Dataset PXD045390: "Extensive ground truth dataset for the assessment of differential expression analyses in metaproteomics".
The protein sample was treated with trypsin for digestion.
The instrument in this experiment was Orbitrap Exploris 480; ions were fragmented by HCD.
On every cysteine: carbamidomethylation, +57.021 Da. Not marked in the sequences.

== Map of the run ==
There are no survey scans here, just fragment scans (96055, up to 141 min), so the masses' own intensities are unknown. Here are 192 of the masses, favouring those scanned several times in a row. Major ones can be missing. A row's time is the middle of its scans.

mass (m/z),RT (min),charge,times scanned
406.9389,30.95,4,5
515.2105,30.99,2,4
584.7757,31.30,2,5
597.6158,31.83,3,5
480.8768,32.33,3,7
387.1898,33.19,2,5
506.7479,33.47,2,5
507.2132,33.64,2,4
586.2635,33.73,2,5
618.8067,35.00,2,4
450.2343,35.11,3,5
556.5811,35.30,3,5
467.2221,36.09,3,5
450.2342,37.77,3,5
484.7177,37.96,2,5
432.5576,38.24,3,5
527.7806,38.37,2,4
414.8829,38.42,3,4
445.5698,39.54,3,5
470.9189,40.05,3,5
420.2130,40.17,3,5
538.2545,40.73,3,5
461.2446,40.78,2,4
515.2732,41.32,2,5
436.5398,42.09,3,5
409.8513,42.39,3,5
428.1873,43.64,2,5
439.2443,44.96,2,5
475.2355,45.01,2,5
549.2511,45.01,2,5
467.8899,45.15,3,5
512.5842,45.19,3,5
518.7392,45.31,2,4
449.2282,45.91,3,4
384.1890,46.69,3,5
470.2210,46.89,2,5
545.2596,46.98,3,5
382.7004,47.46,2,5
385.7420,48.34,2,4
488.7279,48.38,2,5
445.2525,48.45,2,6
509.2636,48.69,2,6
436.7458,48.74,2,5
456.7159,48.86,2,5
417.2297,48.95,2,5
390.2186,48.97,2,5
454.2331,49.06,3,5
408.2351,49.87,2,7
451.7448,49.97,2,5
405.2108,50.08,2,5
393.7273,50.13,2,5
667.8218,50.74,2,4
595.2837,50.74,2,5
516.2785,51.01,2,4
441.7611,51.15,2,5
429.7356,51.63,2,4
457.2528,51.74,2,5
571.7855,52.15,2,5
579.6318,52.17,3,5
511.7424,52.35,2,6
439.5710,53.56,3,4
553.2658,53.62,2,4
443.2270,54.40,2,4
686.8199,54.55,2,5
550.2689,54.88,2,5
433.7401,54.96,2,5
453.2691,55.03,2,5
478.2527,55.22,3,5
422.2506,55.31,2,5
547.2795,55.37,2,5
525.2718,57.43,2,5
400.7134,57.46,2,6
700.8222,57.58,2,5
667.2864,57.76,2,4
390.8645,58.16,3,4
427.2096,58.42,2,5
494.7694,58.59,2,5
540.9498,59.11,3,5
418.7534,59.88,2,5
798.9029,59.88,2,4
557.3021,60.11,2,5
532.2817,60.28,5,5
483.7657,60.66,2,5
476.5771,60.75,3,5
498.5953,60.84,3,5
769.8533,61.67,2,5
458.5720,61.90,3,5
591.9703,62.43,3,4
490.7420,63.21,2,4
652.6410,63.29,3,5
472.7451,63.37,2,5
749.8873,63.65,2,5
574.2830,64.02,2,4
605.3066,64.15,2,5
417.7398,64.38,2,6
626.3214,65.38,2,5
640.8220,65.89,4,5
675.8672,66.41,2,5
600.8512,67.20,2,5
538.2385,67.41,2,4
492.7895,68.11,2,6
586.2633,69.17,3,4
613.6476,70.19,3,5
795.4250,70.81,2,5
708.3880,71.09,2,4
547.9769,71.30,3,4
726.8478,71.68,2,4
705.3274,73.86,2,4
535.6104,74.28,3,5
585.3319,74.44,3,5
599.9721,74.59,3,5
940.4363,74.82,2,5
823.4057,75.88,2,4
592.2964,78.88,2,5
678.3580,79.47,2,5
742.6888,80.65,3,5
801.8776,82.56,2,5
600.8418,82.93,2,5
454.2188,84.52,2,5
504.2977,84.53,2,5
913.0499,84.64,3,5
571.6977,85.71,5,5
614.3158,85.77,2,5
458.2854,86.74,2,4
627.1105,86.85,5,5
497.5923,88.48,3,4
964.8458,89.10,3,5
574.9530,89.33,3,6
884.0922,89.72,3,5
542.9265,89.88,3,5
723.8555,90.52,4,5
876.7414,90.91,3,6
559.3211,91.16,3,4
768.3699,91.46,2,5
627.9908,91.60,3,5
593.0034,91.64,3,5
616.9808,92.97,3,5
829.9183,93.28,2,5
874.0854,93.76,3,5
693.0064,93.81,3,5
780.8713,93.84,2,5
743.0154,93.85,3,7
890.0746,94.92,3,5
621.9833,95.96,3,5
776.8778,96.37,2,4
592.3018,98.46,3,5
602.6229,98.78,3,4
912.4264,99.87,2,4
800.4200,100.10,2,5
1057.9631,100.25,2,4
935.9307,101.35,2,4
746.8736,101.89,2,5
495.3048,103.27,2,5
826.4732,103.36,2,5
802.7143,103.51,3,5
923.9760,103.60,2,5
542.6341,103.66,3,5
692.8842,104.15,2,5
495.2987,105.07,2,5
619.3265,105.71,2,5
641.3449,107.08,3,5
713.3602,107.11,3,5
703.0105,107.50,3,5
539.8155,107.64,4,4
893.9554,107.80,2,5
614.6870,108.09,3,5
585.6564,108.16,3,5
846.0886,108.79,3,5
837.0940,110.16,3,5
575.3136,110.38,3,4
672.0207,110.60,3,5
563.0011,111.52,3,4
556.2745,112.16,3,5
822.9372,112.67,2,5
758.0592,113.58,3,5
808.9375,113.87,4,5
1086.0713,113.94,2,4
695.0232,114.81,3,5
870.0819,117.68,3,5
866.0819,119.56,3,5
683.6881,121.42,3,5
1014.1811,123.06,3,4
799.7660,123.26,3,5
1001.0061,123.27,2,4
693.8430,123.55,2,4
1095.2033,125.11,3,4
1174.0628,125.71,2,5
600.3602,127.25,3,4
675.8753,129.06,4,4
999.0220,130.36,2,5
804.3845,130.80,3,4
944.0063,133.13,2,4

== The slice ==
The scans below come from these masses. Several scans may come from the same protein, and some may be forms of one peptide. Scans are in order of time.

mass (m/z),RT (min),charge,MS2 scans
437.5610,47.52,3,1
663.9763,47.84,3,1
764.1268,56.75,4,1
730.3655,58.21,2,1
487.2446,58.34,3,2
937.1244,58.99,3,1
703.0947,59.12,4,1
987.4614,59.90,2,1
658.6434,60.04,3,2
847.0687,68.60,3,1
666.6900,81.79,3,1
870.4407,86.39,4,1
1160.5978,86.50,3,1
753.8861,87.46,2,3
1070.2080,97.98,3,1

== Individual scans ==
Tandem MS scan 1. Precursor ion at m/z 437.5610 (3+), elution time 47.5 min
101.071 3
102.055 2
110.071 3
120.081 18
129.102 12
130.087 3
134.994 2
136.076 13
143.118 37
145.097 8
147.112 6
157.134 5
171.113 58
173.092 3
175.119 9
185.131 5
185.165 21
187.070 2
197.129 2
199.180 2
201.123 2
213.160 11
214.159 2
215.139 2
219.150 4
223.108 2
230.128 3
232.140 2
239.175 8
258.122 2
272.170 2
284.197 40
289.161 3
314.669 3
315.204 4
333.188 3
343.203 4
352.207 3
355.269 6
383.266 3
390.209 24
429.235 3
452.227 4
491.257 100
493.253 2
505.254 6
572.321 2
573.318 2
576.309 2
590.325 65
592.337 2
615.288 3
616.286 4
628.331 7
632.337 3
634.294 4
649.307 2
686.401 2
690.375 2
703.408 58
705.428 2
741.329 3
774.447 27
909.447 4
Peak assignments: 147.112 [y1+], 315.204 [y3+], 576.309 [y5+], 909.447 [y8+], 173.092 [b2+], 230.128 [b5++], 129.102 [y1-H2O+], 130.087 [y1-NH3+], 201.123 [y2-NH3+], 145.097 [a2+], 102.055 [imm E], 120.081 [imm F]
Matches:
1. TATKGEFFNPAK (90%)
Protein: Uncharacterized protein (RL1301, Q1MJR3, Rhizobium johnstonii)

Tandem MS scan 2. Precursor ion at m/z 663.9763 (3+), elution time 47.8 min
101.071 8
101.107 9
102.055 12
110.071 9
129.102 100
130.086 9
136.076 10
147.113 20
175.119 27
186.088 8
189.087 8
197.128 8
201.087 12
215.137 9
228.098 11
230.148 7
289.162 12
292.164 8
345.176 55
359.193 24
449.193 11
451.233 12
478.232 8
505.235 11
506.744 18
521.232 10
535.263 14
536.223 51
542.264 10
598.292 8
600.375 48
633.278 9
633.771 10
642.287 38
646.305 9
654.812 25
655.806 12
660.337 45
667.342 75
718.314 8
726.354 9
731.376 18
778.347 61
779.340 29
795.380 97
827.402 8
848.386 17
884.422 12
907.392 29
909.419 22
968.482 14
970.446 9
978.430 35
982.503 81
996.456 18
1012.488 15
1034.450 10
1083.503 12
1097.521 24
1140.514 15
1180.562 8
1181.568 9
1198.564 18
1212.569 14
Peak assignments: 175.119 [y1+], 289.162 [y3+], 449.193 [y4+], 536.223 [y5+], 778.347 [y7+], 907.392 [y8+], 978.430 [y9+], 215.137 [b2+], 598.292 [b5+], 726.354 [b6+], 827.402 [b7+], 884.422 [b8+], 1012.488 [b9+], 506.744 [b9++], 542.264 [b10++], 1212.569 [b11+], 197.128 [b2-H2O+], 654.812 [b12-NH3++], 101.071 [imm Q], 102.055 [imm E], 110.071 [imm H]
Matches:
1. LTVHM[+15.9949]QTGQAELESCGGR (99%)
Protein: Outer membrane OstA family protein (RL0420, Q1MM91, Rhizobium johnstonii)
Probably co-isolated: KTDPAFPPNPDK [z=2] - 147.113 [y1+], 230.148 [b2+], 345.176 [b3+], 359.193 [y3+], 660.337 [b6+], 667.342 [y6+], 968.482 [b9+], 1097.521 [y10+], 1180.562 [b11+], 1198.564 [y11+]

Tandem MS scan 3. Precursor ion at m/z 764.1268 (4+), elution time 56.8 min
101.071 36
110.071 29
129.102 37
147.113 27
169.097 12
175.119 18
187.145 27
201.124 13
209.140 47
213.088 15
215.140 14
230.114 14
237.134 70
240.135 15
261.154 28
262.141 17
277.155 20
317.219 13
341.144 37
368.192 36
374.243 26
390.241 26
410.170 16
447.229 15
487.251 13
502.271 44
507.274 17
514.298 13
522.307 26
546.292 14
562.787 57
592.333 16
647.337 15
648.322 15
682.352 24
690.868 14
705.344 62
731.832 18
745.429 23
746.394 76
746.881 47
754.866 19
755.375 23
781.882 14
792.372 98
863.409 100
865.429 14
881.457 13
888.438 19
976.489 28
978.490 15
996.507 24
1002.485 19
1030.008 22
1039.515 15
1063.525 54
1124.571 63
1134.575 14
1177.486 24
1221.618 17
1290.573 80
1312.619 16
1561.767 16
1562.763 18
Peak assignments: 147.113 [y1+], 262.141 [y2+], 648.322 [y6+], 705.344 [y7+], 792.372 [y8+], 863.409 [y9+], 976.489 [y10+], 1063.525 [y11+], 1134.575 [y12+], 514.298 [b5+], 996.507 [b11+], 1124.571 [b12+], 562.787 [b12++], 1221.618 [b13+], 682.352 [b15++], 129.102 [y1-H2O+], 368.192 [b4-H2O+], 978.490 [b11-H2O+], 1030.008 [b22-H2O++], 169.097 [int PA], 201.124 [int SL], 213.088 [int PD], 240.135 [int PAA], 341.144 [int QPD], 101.071 [imm Q]
Matches:
1. DKAAKPAADGAQPAAQPDQSASLASGSADIDK as its M+1 isotope (85%)
2. anything else (15%)
Protein: Outer membrane OstA family protein (RL0420, Q1MM91, Rhizobium johnstonii)

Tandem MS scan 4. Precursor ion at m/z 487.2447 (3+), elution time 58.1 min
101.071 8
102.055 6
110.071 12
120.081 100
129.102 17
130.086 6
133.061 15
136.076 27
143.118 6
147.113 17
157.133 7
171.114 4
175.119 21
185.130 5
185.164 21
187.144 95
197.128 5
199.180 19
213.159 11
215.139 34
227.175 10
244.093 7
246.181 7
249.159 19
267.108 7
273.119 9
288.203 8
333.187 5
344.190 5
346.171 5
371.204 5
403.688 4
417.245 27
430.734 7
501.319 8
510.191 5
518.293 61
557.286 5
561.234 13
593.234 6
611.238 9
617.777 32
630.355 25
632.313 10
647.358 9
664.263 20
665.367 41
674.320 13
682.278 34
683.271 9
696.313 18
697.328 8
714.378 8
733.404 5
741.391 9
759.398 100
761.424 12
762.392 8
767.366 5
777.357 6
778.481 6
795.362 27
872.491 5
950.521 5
Peak assignments: 147.113 [y1+], 246.181 [y2+], 417.245 [y4+], 518.293 [y5+], 665.367 [y6+], 333.187 [y6++], 950.521 [y9+], 244.093 [b2+], 510.191 [b4+], 611.238 [b5+], 682.278 [b6+], 795.362 [b7+], 129.102 [y1-H2O+], 130.086 [y1-NH3+], 761.424 [y7-NH3+], 593.234 [b5-H2O+], 664.263 [b6-H2O+], 777.357 [b7-H2O+], 767.366 [a7+], 273.119 [int TGN], 101.071 [imm Q], 102.055 [imm E], 110.071 [imm H], 120.081 [imm F]
Matches:
1. DQEHTALFTGNVK (99%)
Protein: Outer membrane OstA family protein (RL0420, Q1MM91, Rhizobium johnstonii)

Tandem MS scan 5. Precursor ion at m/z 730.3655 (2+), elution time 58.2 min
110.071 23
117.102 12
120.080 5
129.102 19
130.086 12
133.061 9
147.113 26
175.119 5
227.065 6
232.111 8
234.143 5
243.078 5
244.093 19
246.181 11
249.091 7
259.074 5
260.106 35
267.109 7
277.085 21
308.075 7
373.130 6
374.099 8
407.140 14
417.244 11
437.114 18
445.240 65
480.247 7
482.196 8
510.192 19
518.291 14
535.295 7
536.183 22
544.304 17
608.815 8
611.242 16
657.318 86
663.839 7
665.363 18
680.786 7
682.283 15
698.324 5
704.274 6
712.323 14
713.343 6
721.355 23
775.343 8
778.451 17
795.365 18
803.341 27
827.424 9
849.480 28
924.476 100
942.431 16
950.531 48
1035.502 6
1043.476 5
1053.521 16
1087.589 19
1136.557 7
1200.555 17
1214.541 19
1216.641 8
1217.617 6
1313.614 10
Same neutral mass as scan 4, at another charge and at about the same time. Recurring here: that scan's b6+, b7+, y1+, y2+, y4+, y5+, y6+ and y9+.
Peak assignments: 147.113 [y1+], 246.181 [y2+], 417.244 [y4+], 518.291 [y5+], 665.363 [y6+], 778.451 [y7+], 849.480 [y8+], 950.531 [y9+], 1087.589 [y10+], 544.304 [y10++], 1216.641 [y11+], 608.815 [y11++], 244.093 [b2+], 373.130 [b3+], 510.192 [b4+], 611.242 [b5+], 682.283 [b6+], 795.365 [b7+], 942.431 [b8+], 1043.476 [b9+], 1214.541 [b11+], 1313.614 [b12+], 657.318 [b12++], 129.102 [y1-H2O+], 130.086 [y1-NH3+], 535.295 [y10-H2O++], 663.839 [y12-H2O++], 227.065 [b2-NH3+], 482.196 [a4+], 721.355 [parent-H2O++], 267.109 [int EH], 110.071 [imm H], 120.080 [imm F]
Matches:
1. DQEHTALFTGNVK (99%)
Protein: Outer membrane OstA family protein (RL0420, Q1MM91, Rhizobium johnstonii)
Probably co-isolated: VCM[+15.9949]EPGIPDPNSK [z=2] - 234.143 [y2+], 260.106 [b2+], 407.140 [b3+], 445.240 [y4+], 536.183 [b4+], 803.341 [b7+], 827.424 [y8+], 924.476 [y9+], 1053.521 [y10+], 1200.555 [y11+]

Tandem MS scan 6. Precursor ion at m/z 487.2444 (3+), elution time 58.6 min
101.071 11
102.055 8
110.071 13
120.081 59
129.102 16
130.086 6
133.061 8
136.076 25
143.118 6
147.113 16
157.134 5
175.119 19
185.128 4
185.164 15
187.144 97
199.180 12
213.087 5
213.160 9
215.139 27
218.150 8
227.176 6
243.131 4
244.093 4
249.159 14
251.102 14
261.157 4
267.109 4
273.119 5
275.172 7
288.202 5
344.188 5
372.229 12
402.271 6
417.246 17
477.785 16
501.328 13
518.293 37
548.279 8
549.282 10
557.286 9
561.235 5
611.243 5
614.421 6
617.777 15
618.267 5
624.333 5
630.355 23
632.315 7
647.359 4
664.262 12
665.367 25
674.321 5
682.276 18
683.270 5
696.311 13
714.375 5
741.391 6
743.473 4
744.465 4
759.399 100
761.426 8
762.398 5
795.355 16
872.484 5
Same precursor as scan 4 and at about the same time. Recurring here: that scan's b2+, b5+, b6+, b7+, y1+, y4+, y5+ and y6+.
Peak assignments: 147.113 [y1+], 417.246 [y4+], 518.293 [y5+], 665.367 [y6+], 244.093 [b2+], 611.243 [b5+], 682.276 [b6+], 795.355 [b7+], 129.102 [y1-H2O+], 130.086 [y1-NH3+], 647.359 [y6-H2O+], 761.426 [y7-NH3+], 664.262 [b6-H2O+], 273.119 [int TGN], 101.071 [imm Q], 102.055 [imm E], 110.071 [imm H], 120.081 [imm F]
Matches:
1. DQEHTALFTGNVK (99%)
Protein: Outer membrane OstA family protein (RL0420, Q1MM91, Rhizobium johnstonii)

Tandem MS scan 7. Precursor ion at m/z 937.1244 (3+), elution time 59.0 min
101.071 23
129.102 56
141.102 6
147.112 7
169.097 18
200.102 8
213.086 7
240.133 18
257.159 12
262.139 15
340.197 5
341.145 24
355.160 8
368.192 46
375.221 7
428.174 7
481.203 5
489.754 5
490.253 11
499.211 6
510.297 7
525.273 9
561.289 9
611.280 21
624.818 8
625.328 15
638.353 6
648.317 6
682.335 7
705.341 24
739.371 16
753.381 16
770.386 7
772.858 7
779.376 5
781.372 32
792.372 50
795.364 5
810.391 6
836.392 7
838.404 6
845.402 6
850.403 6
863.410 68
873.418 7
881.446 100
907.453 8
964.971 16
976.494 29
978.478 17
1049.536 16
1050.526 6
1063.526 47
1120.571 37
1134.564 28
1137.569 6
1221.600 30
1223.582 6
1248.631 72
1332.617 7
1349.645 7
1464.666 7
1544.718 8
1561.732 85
Peak assignments: 147.112 [y1+], 262.139 [y2+], 375.221 [y3+], 490.253 [y4+], 561.289 [y5+], 648.317 [y6+], 705.341 [y7+], 792.372 [y8+], 863.410 [y9+], 976.494 [y10+], 1063.526 [y11+], 1134.564 [y12+], 1221.600 [y13+], 1349.645 [y14+], 1464.666 [y15+], 1561.732 [y16+], 781.372 [y16++], 845.402 [y17++], 964.971 [y20++], 510.297 [b6+], 625.328 [b7+], 753.381 [b9+], 881.446 [b10+], 489.754 [b11++], 1049.536 [b12+], 525.273 [b12++], 1120.571 [b13+], 1248.631 [b14+], 624.818 [b14++], 838.404 [b18++], 129.102 [y1-H2O+], 1332.617 [y14-NH3+], 1544.718 [y16-NH3+], 772.858 [y16-NH3++], 836.392 [y17-H2O++], 368.192 [b9-H2O++], 141.102 [int PA-CO], 169.097 [int PA], 200.102 [int AQ], 213.086 [int PD], 240.133 [int PAA], 341.145 [int QPD], 355.160 [int PAAD], 428.174 [int PDQS], 499.211 [int PDQSA], 101.071 [imm Q]
Matches:
1. AAKPAADGAQPAAQPDQSASLASGSADIDK (99%)
Protein: Outer membrane OstA family protein (RL0420, Q1MM91, Rhizobium johnstonii)

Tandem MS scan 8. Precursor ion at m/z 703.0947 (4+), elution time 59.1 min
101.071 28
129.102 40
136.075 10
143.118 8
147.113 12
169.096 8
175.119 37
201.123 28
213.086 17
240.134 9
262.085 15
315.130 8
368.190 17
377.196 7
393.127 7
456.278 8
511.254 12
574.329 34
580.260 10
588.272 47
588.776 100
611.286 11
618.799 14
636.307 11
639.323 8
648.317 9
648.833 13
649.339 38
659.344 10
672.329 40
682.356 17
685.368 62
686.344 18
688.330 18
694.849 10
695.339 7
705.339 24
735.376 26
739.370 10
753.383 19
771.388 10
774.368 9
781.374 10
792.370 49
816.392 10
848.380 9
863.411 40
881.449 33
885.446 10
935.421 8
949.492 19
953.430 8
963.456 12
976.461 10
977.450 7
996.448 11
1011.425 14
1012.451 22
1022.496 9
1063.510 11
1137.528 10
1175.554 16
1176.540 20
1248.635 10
The same neutral mass as scan 7, in a different charge state and at about the same time. Recurring here: that scan's b14+, y1+, y6+, y7+, y8+, y9+, y11+ and y16++.
Peak assignments: 147.113 [y1+], 648.317 [y6+], 705.339 [y7+], 792.370 [y8+], 863.411 [y9+], 1063.510 [y11+], 781.374 [y16++], 682.356 [b8+], 753.383 [b9+], 377.196 [b9++], 881.449 [b10+], 1248.635 [b14+], 129.102 [y1-H2O+], 774.368 [y8-H2O+], 735.376 [b9-H2O+], 368.190 [b9-H2O++], 240.134 [int PAA], 315.130 [int AADG], 101.071 [imm Q]
Matches:
1. AAKPAADGAQPAAQPDQSASLASGSADIDK (90%)
Protein: Outer membrane OstA family protein (RL0420, Q1MM91, Rhizobium johnstonii)

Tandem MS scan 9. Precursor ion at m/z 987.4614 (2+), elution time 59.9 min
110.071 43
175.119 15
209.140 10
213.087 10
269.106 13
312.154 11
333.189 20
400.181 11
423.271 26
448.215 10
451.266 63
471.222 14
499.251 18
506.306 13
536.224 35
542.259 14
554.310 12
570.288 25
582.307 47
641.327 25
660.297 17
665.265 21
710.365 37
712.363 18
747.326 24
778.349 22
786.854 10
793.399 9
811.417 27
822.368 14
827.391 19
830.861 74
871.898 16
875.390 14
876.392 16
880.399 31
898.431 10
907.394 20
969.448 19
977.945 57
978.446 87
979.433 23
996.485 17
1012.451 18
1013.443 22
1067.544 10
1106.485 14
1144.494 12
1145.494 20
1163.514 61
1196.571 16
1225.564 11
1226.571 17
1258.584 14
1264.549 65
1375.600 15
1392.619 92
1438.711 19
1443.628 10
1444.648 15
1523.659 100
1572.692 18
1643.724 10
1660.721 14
Against scan 2, this peptide measures about 16.00 Da lighter. Recurring here: scan 2's y1+, y5+, y7+, y8+ and y9+. Moved by the same mass: scan 2's b5+ to 582.307, b6+ to 710.365, b7+ to 811.417, b9+ to 996.485, b11+ to 1196.571.
Peak assignments: 175.119 [y1+], 536.224 [y5+], 665.265 [y6+], 778.349 [y7+], 907.394 [y8+], 978.446 [y9+], 1106.485 [y10+], 1163.514 [y11+], 1264.549 [y12+], 1392.619 [y13+], 1523.659 [y14+], 1660.721 [y15+], 830.861 [y15++], 880.399 [y16++], 451.266 [b4+], 582.307 [b5+], 710.365 [b6+], 811.417 [b7+], 996.485 [b9+], 1067.544 [b10+], 1196.571 [b11+], 1438.711 [b13+], 871.898 [b16++], 1145.494 [y11-H2O+], 1375.600 [y13-NH3+], 793.399 [b7-H2O+], 423.271 [a4+], 554.310 [a5+], 269.106 [int HM], 110.071 [imm H]
Matches:
1. LTVHMQTGQAELESCGGR (99%)
Protein: Outer membrane OstA family protein (RL0420, Q1MM91, Rhizobium johnstonii)
Probably co-isolated: ETVAGAGELMHQSPDDASR [z=2] - 333.189 [y3+], 448.215 [y4+], 660.297 [y6+], 747.326 [y7+], 875.390 [y8+]

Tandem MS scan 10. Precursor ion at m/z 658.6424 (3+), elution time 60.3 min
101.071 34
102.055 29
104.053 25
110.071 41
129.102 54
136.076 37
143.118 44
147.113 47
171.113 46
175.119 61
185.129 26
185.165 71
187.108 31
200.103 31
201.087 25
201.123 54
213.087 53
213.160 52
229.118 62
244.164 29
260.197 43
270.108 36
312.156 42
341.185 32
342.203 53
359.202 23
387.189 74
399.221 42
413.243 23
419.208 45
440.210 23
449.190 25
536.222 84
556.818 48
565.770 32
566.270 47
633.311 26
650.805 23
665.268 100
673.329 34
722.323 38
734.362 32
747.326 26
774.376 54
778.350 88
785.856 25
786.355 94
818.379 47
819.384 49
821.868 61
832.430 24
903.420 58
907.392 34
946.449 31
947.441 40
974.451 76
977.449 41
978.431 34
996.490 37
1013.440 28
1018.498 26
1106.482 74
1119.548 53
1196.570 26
The same neutral mass as scan 9, at another charge and at about the same time. Shared peaks include scan 9's b11+, y1+, y5+, y6+, y7+, y8+, y9+ and y10+.
Peak assignments: 175.119 [y1+], 449.190 [y4+], 536.222 [y5+], 665.268 [y6+], 778.350 [y7+], 907.392 [y8+], 978.431 [y9+], 1106.482 [y10+], 996.490 [b9+], 1196.570 [b11+], 101.071 [imm Q], 102.055 [imm E], 104.053 [imm M], 110.071 [imm H]
Matches:
1. LTVHMQTGQAELESCGGR (90%)
Protein: Outer membrane OstA family protein (RL0420, Q1MM91, Rhizobium johnstonii)

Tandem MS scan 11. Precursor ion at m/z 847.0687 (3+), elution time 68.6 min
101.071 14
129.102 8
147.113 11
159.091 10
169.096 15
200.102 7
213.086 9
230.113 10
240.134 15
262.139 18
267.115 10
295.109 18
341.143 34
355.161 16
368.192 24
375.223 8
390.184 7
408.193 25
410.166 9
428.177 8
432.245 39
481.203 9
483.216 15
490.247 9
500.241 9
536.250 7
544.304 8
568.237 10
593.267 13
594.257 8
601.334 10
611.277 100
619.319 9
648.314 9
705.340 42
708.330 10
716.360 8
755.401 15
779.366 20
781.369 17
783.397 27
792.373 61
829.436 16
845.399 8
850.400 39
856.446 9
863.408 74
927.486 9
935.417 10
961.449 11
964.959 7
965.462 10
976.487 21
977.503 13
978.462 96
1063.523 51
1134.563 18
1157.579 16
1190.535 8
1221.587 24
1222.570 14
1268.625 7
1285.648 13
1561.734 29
Against scan 8, this peptide measures about 270.17 Da lighter. The peaks in common include that scan's y1+, y6+, y7+, y8+, y9+, y11+ and y16++. Moved by the same mass: that scan's b9+ to 483.216 (b6+ here), b10+ to 611.277 (b7+ here), b14+ to 978.462 (b11+ here).
Peak assignments: 147.113 [y1+], 262.139 [y2+], 375.223 [y3+], 490.247 [y4+], 648.314 [y6+], 705.340 [y7+], 792.373 [y8+], 863.408 [y9+], 976.487 [y10+], 1063.523 [y11+], 1134.563 [y12+], 1221.587 [y13+], 1561.734 [y16+], 781.369 [y16++], 845.399 [y17++], 964.959 [y20++], 169.096 [b2+], 240.134 [b3+], 355.161 [b4+], 483.216 [b6+], 611.277 [b7+], 708.330 [b8+], 779.366 [b9+], 850.400 [b10+], 978.462 [b11+], 1190.535 [b13+], 129.102 [y1-H2O+], 593.267 [b7-H2O+], 594.257 [b7-NH3+], 200.102 [int AQ], 213.086 [int PD], 341.143 [int QPD], 368.192 [int AQPA], 428.177 [int PDQS], 101.071 [imm Q], 965.462 [y20++ 13C]
Matches:
1. PAADGAQPAAQPDQSASLASGSADIDK (99%)
Protein: Outer membrane OstA family protein (RL0420, Q1MM91, Rhizobium johnstonii)

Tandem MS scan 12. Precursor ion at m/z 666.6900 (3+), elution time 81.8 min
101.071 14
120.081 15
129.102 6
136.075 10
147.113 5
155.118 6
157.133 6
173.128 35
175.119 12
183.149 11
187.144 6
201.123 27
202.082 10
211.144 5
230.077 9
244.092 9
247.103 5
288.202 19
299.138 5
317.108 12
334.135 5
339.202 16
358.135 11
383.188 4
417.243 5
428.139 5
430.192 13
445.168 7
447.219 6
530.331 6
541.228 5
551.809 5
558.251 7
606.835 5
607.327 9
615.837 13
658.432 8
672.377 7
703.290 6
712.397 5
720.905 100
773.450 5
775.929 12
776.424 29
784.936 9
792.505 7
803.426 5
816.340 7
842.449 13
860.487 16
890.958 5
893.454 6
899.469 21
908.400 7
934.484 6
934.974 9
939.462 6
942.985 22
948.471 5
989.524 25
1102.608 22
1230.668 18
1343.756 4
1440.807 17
Peak assignments: 175.119 [y1+], 288.202 [y2+], 417.243 [y3+], 530.331 [y4+], 773.450 [y6+], 860.487 [y7+], 989.524 [y8+], 1102.608 [y9+], 551.809 [y9++], 1230.668 [y10+], 615.837 [y10++], 1343.756 [y11+], 672.377 [y11++], 1440.807 [y12+], 720.905 [y12++], 784.936 [y13++], 842.449 [y14++], 899.469 [y15++], 942.985 [y16++], 201.123 [b2+], 430.192 [b4+], 558.251 [b5+], 606.835 [y10-H2O++], 607.327 [y10-NH3++], 712.397 [y12-NH3++], 775.929 [y13-H2O++], 776.424 [y13-NH3++], 890.958 [y15-NH3++], 541.228 [b5-NH3+], 173.128 [a2+], 183.149 [int PI-CO], 202.082 [int SN], 211.144 [int PI], 230.077 [int ND], 244.092 [int DQ], 317.108 [int SND], 339.202 [int QPI], 358.135 [int NDQ], 445.168 [int SNDQ], 101.071 [imm Q]
Matches:
1. LSNDQPIQIESDKLEIR (99%)
Protein: Outer membrane OstA family protein (RL0420, Q1MM91, Rhizobium johnstonii)

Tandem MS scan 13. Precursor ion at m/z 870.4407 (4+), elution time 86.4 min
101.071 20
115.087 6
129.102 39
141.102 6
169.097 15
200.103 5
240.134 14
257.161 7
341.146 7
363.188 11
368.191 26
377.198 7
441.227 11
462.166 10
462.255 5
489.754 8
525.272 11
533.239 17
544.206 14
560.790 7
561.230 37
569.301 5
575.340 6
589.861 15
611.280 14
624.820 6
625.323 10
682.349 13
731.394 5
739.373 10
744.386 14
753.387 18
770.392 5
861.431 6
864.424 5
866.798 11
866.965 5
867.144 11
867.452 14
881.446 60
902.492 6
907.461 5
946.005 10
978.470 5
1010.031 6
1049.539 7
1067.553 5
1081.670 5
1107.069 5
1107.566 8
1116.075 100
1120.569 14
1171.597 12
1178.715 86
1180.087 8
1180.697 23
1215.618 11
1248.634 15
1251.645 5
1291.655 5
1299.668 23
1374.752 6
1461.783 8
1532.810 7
Against scan 7, the neutral mass is about 669.38 Da heavier. Recurring here: scan 7's b9+, b10+, b11++, b12+, b12++, b13+, b14+ and b14++. Shifted by that mass, divided by the ion's charge: scan 7's y7+ to 1374.752 (y13+ here), y8+ to 1461.783 (y14+ here), y9+ to 1532.810 (y15+ here), y16++ to 1116.075 (y22++ here), y20++ to 1299.668 (y26++ here).
Peak assignments: 363.188 [y3+], 462.255 [y4+], 575.340 [y5+], 1374.752 [y13+], 1461.783 [y14+], 731.394 [y14++], 1532.810 [y15+], 866.965 [y17++], 902.492 [y18++], 946.005 [y19++], 1010.031 [y20++], 1067.553 [y21++], 1116.075 [y22++], 744.386 [y22+++], 1215.618 [y24++], 1299.668 [y26++], 682.349 [b8+], 753.387 [b9+], 377.198 [b9++], 881.446 [b10+], 441.227 [b10++], 489.754 [b11++], 1049.539 [b12+], 525.272 [b12++], 1120.569 [b13+], 560.790 [b13++], 1248.634 [b14+], 624.820 [b14++], 129.102 [y1-H2O+], 1107.069 [y22-H2O++], 1107.566 [y22-NH3++], 1171.597 [y23-NH3++], 368.191 [b9-H2O++], 864.424 [b10-NH3+], 115.087 [a2+], 141.102 [int PA-CO], 169.097 [int PA], 200.103 [int AQ], 240.134 [int PAA], 341.146 [int QPD], 101.071 [imm Q]
Matches:
1. AAKPAADGAQPAAQPDQSASLASGSADIDKILVTDK (90%)
Protein: Outer membrane OstA family protein (RL0420, Q1MM91, Rhizobium johnstonii)

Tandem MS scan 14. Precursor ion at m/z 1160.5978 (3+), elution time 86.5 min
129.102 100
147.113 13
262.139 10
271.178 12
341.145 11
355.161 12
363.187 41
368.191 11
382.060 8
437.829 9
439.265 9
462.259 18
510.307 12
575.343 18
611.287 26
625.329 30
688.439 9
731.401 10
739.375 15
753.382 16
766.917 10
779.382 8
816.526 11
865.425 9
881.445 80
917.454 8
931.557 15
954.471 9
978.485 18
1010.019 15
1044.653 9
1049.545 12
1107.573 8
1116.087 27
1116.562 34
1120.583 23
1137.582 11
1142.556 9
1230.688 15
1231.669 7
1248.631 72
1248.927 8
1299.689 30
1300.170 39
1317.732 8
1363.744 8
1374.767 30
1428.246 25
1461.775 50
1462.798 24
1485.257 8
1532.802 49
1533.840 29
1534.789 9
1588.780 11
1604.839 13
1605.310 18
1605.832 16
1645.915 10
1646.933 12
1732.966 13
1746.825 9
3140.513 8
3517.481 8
Peak assignments: 147.113 [y1+], 262.139 [y2+], 363.187 [y3+], 462.259 [y4+], 575.343 [y5+], 816.526 [y7+], 931.557 [y8+], 1230.688 [y11+], 1317.732 [y12+], 1374.767 [y13+], 1461.775 [y14+], 731.401 [y14++], 1532.802 [y15+], 766.917 [y15++], 1645.915 [y16+], 1732.966 [y17+], 1010.019 [y20++], 1116.087 [y22++], 1299.689 [y26++], 1485.257 [y30++], 271.178 [b3+], 439.265 [b5+], 510.307 [b6+], 625.329 [b7+], 753.382 [b9+], 881.445 [b10+], 978.485 [b11+], 1049.545 [b12+], 1120.583 [b13+], 1248.631 [b14+], 1588.780 [b17+], 1746.825 [b19+], 917.454 [b20++], 129.102 [y1-H2O+], 1107.573 [y22-NH3++], 368.191 [b9-H2O++], 865.425 [b19-NH3++], 341.145 [int QPD], 355.161 [int PAAD]
Matches:
1. AAKPAADGAQPAAQPDQSASLASGSADIDKILVTDK as its M+1 isotope (98%)
Protein: Outer membrane OstA family protein (RL0420, Q1MM91, Rhizobium johnstonii)

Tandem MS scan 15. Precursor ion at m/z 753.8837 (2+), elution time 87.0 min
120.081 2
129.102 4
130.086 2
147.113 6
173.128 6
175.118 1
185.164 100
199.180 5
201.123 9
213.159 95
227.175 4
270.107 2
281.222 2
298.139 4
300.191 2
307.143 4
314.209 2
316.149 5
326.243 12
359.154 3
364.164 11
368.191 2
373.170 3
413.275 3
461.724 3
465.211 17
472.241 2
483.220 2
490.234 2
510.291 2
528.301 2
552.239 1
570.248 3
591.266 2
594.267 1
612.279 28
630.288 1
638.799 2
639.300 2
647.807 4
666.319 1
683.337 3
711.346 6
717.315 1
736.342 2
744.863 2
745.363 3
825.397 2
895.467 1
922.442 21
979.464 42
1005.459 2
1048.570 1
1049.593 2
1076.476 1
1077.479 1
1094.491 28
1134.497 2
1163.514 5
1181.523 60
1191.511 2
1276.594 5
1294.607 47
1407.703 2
Peak assignments: 147.113 [y1+], 307.143 [y2+], 364.164 [y3+], 465.211 [y4+], 612.279 [y5+], 711.346 [y6+], 825.397 [y7+], 922.442 [y8+], 461.724 [y8++], 979.464 [y9+], 490.234 [y9++], 1094.491 [y10+], 1181.523 [y11+], 591.266 [y11++], 1294.607 [y12+], 647.807 [y12++], 213.159 [b2+], 326.243 [b3+], 413.275 [b4+], 528.301 [b5+], 129.102 [y1-H2O+], 130.086 [y1-NH3+], 594.267 [y5-H2O+], 1076.476 [y10-H2O+], 1163.514 [y11-H2O+], 1276.594 [y12-H2O+], 638.799 [y12-H2O++], 639.300 [y12-NH3++], 510.291 [b5-H2O+], 185.164 [a2+], 745.363 [parent-NH3++], 173.128 [int LS-CO], 199.180 [int IL-CO], 201.123 [int LS], 227.175 [int IL], 270.107 [int DGP], 298.139 [int LSD-H2O], 314.209 [int ILS], 316.149 [int LSD], 368.191 [int GPNV], 373.170 [int LSDG], 120.081 [imm F], 1077.479 [y10-H2O+ 13C]
Matches:
1. VILSDGPNVFTGCK (99%)
Protein: Outer membrane OstA family protein (RL0420, Q1MM91, Rhizobium johnstonii)

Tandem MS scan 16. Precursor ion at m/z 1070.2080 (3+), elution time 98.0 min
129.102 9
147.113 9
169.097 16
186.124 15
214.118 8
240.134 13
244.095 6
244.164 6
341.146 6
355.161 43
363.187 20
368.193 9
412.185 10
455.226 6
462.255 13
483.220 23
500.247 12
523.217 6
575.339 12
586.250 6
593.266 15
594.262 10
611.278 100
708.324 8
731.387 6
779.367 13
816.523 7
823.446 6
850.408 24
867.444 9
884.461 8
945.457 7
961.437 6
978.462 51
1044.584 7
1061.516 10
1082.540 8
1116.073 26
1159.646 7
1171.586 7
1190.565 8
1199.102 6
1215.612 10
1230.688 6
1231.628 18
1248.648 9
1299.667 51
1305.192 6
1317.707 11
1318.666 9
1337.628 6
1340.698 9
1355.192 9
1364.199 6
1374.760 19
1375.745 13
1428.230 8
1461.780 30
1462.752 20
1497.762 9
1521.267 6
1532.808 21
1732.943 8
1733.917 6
Relative to scan 13, this peptide measures about 270.13 Da lighter. Recurring here: that scan's y5+, y13+, y14+, y14++, y15+, y22++, y24++ and y26++.
Peak assignments: 147.113 [y1+], 363.187 [y3+], 462.255 [y4+], 575.339 [y5+], 816.523 [y7+], 1159.646 [y10+], 1230.688 [y11+], 1317.707 [y12+], 1374.760 [y13+], 1461.780 [y14+], 731.387 [y14++], 1532.808 [y15+], 823.446 [y16++], 1732.943 [y17+], 1116.073 [y22++], 1215.612 [y24++], 1299.667 [y26++], 169.097 [b2+], 240.134 [b3+], 355.161 [b4+], 412.185 [b5+], 483.220 [b6+], 611.278 [b7+], 708.324 [b8+], 779.367 [b9+], 850.408 [b10+], 978.462 [b11+], 1190.565 [b13+], 129.102 [y1-H2O+], 1171.586 [y23-NH3++], 1355.192 [y27-NH3++], 593.266 [b7-H2O+], 594.262 [b7-NH3+], 961.437 [b11-NH3+], 455.226 [a6+], 244.095 [int DQ], 341.146 [int QPD], 368.193 [int AQPA], 586.250 [int PDQSAS]
Matches:
1. PAADGAQPAAQPDQSASLASGSADIDKILVTDK (99%)
Protein: Outer membrane OstA family protein (RL0420, Q1MM91, Rhizobium johnstonii)

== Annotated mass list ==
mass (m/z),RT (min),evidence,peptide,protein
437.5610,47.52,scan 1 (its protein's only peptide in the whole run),TATKGEFFNPAK,Uncharacterized protein (Q1MJR3) (rests on one peptide)
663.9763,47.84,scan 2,LTVHM[+15.9949]QTGQAELESCGGR,Outer membrane OstA family protein (Q1MM91)
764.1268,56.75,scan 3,DKAAKPAADGAQPAAQPDQSASLASGSADIDK as its M+1 isotope,Outer membrane OstA family protein (Q1MM91)
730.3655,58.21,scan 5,DQEHTALFTGNVK,Outer membrane OstA family protein (Q1MM91)
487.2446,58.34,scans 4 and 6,DQEHTALFTGNVK,Outer membrane OstA family protein (Q1MM91)
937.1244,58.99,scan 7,AAKPAADGAQPAAQPDQSASLASGSADIDK,Outer membrane OstA family protein (Q1MM91)
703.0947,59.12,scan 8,AAKPAADGAQPAAQPDQSASLASGSADIDK,Outer membrane OstA family protein (Q1MM91)
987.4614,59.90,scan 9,LTVHMQTGQAELESCGGR,Outer membrane OstA family protein (Q1MM91)
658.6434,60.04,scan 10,LTVHMQTGQAELESCGGR,Outer membrane OstA family protein (Q1MM91)
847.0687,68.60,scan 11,PAADGAQPAAQPDQSASLASGSADIDK,Outer membrane OstA family protein (Q1MM91)
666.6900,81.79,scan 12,LSNDQPIQIESDKLEIR,Outer membrane OstA family protein (Q1MM91)
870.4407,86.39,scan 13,AAKPAADGAQPAAQPDQSASLASGSADIDKILVTDK,Outer membrane OstA family protein (Q1MM91)
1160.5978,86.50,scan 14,AAKPAADGAQPAAQPDQSASLASGSADIDKILVTDK as its M+1 isotope,Outer membrane OstA family protein (Q1MM91)
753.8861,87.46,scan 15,VILSDGPNVFTGCK,Outer membrane OstA family protein (Q1MM91)
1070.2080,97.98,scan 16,PAADGAQPAAQPDQSASLASGSADIDKILVTDK,Outer membrane OstA family protein (Q1MM91)

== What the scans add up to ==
- Scans 2, 3, 4, 5, 6, 7, 8, 9, 10, 11, 12, 13, 14, 15 and 16: 9 peptides of Outer membrane OstA family protein (RL0420, Q1MM91, Rhizobium johnstonii). These scans cover residues 44-73, 92-129 and 163-194 of its 213 residues.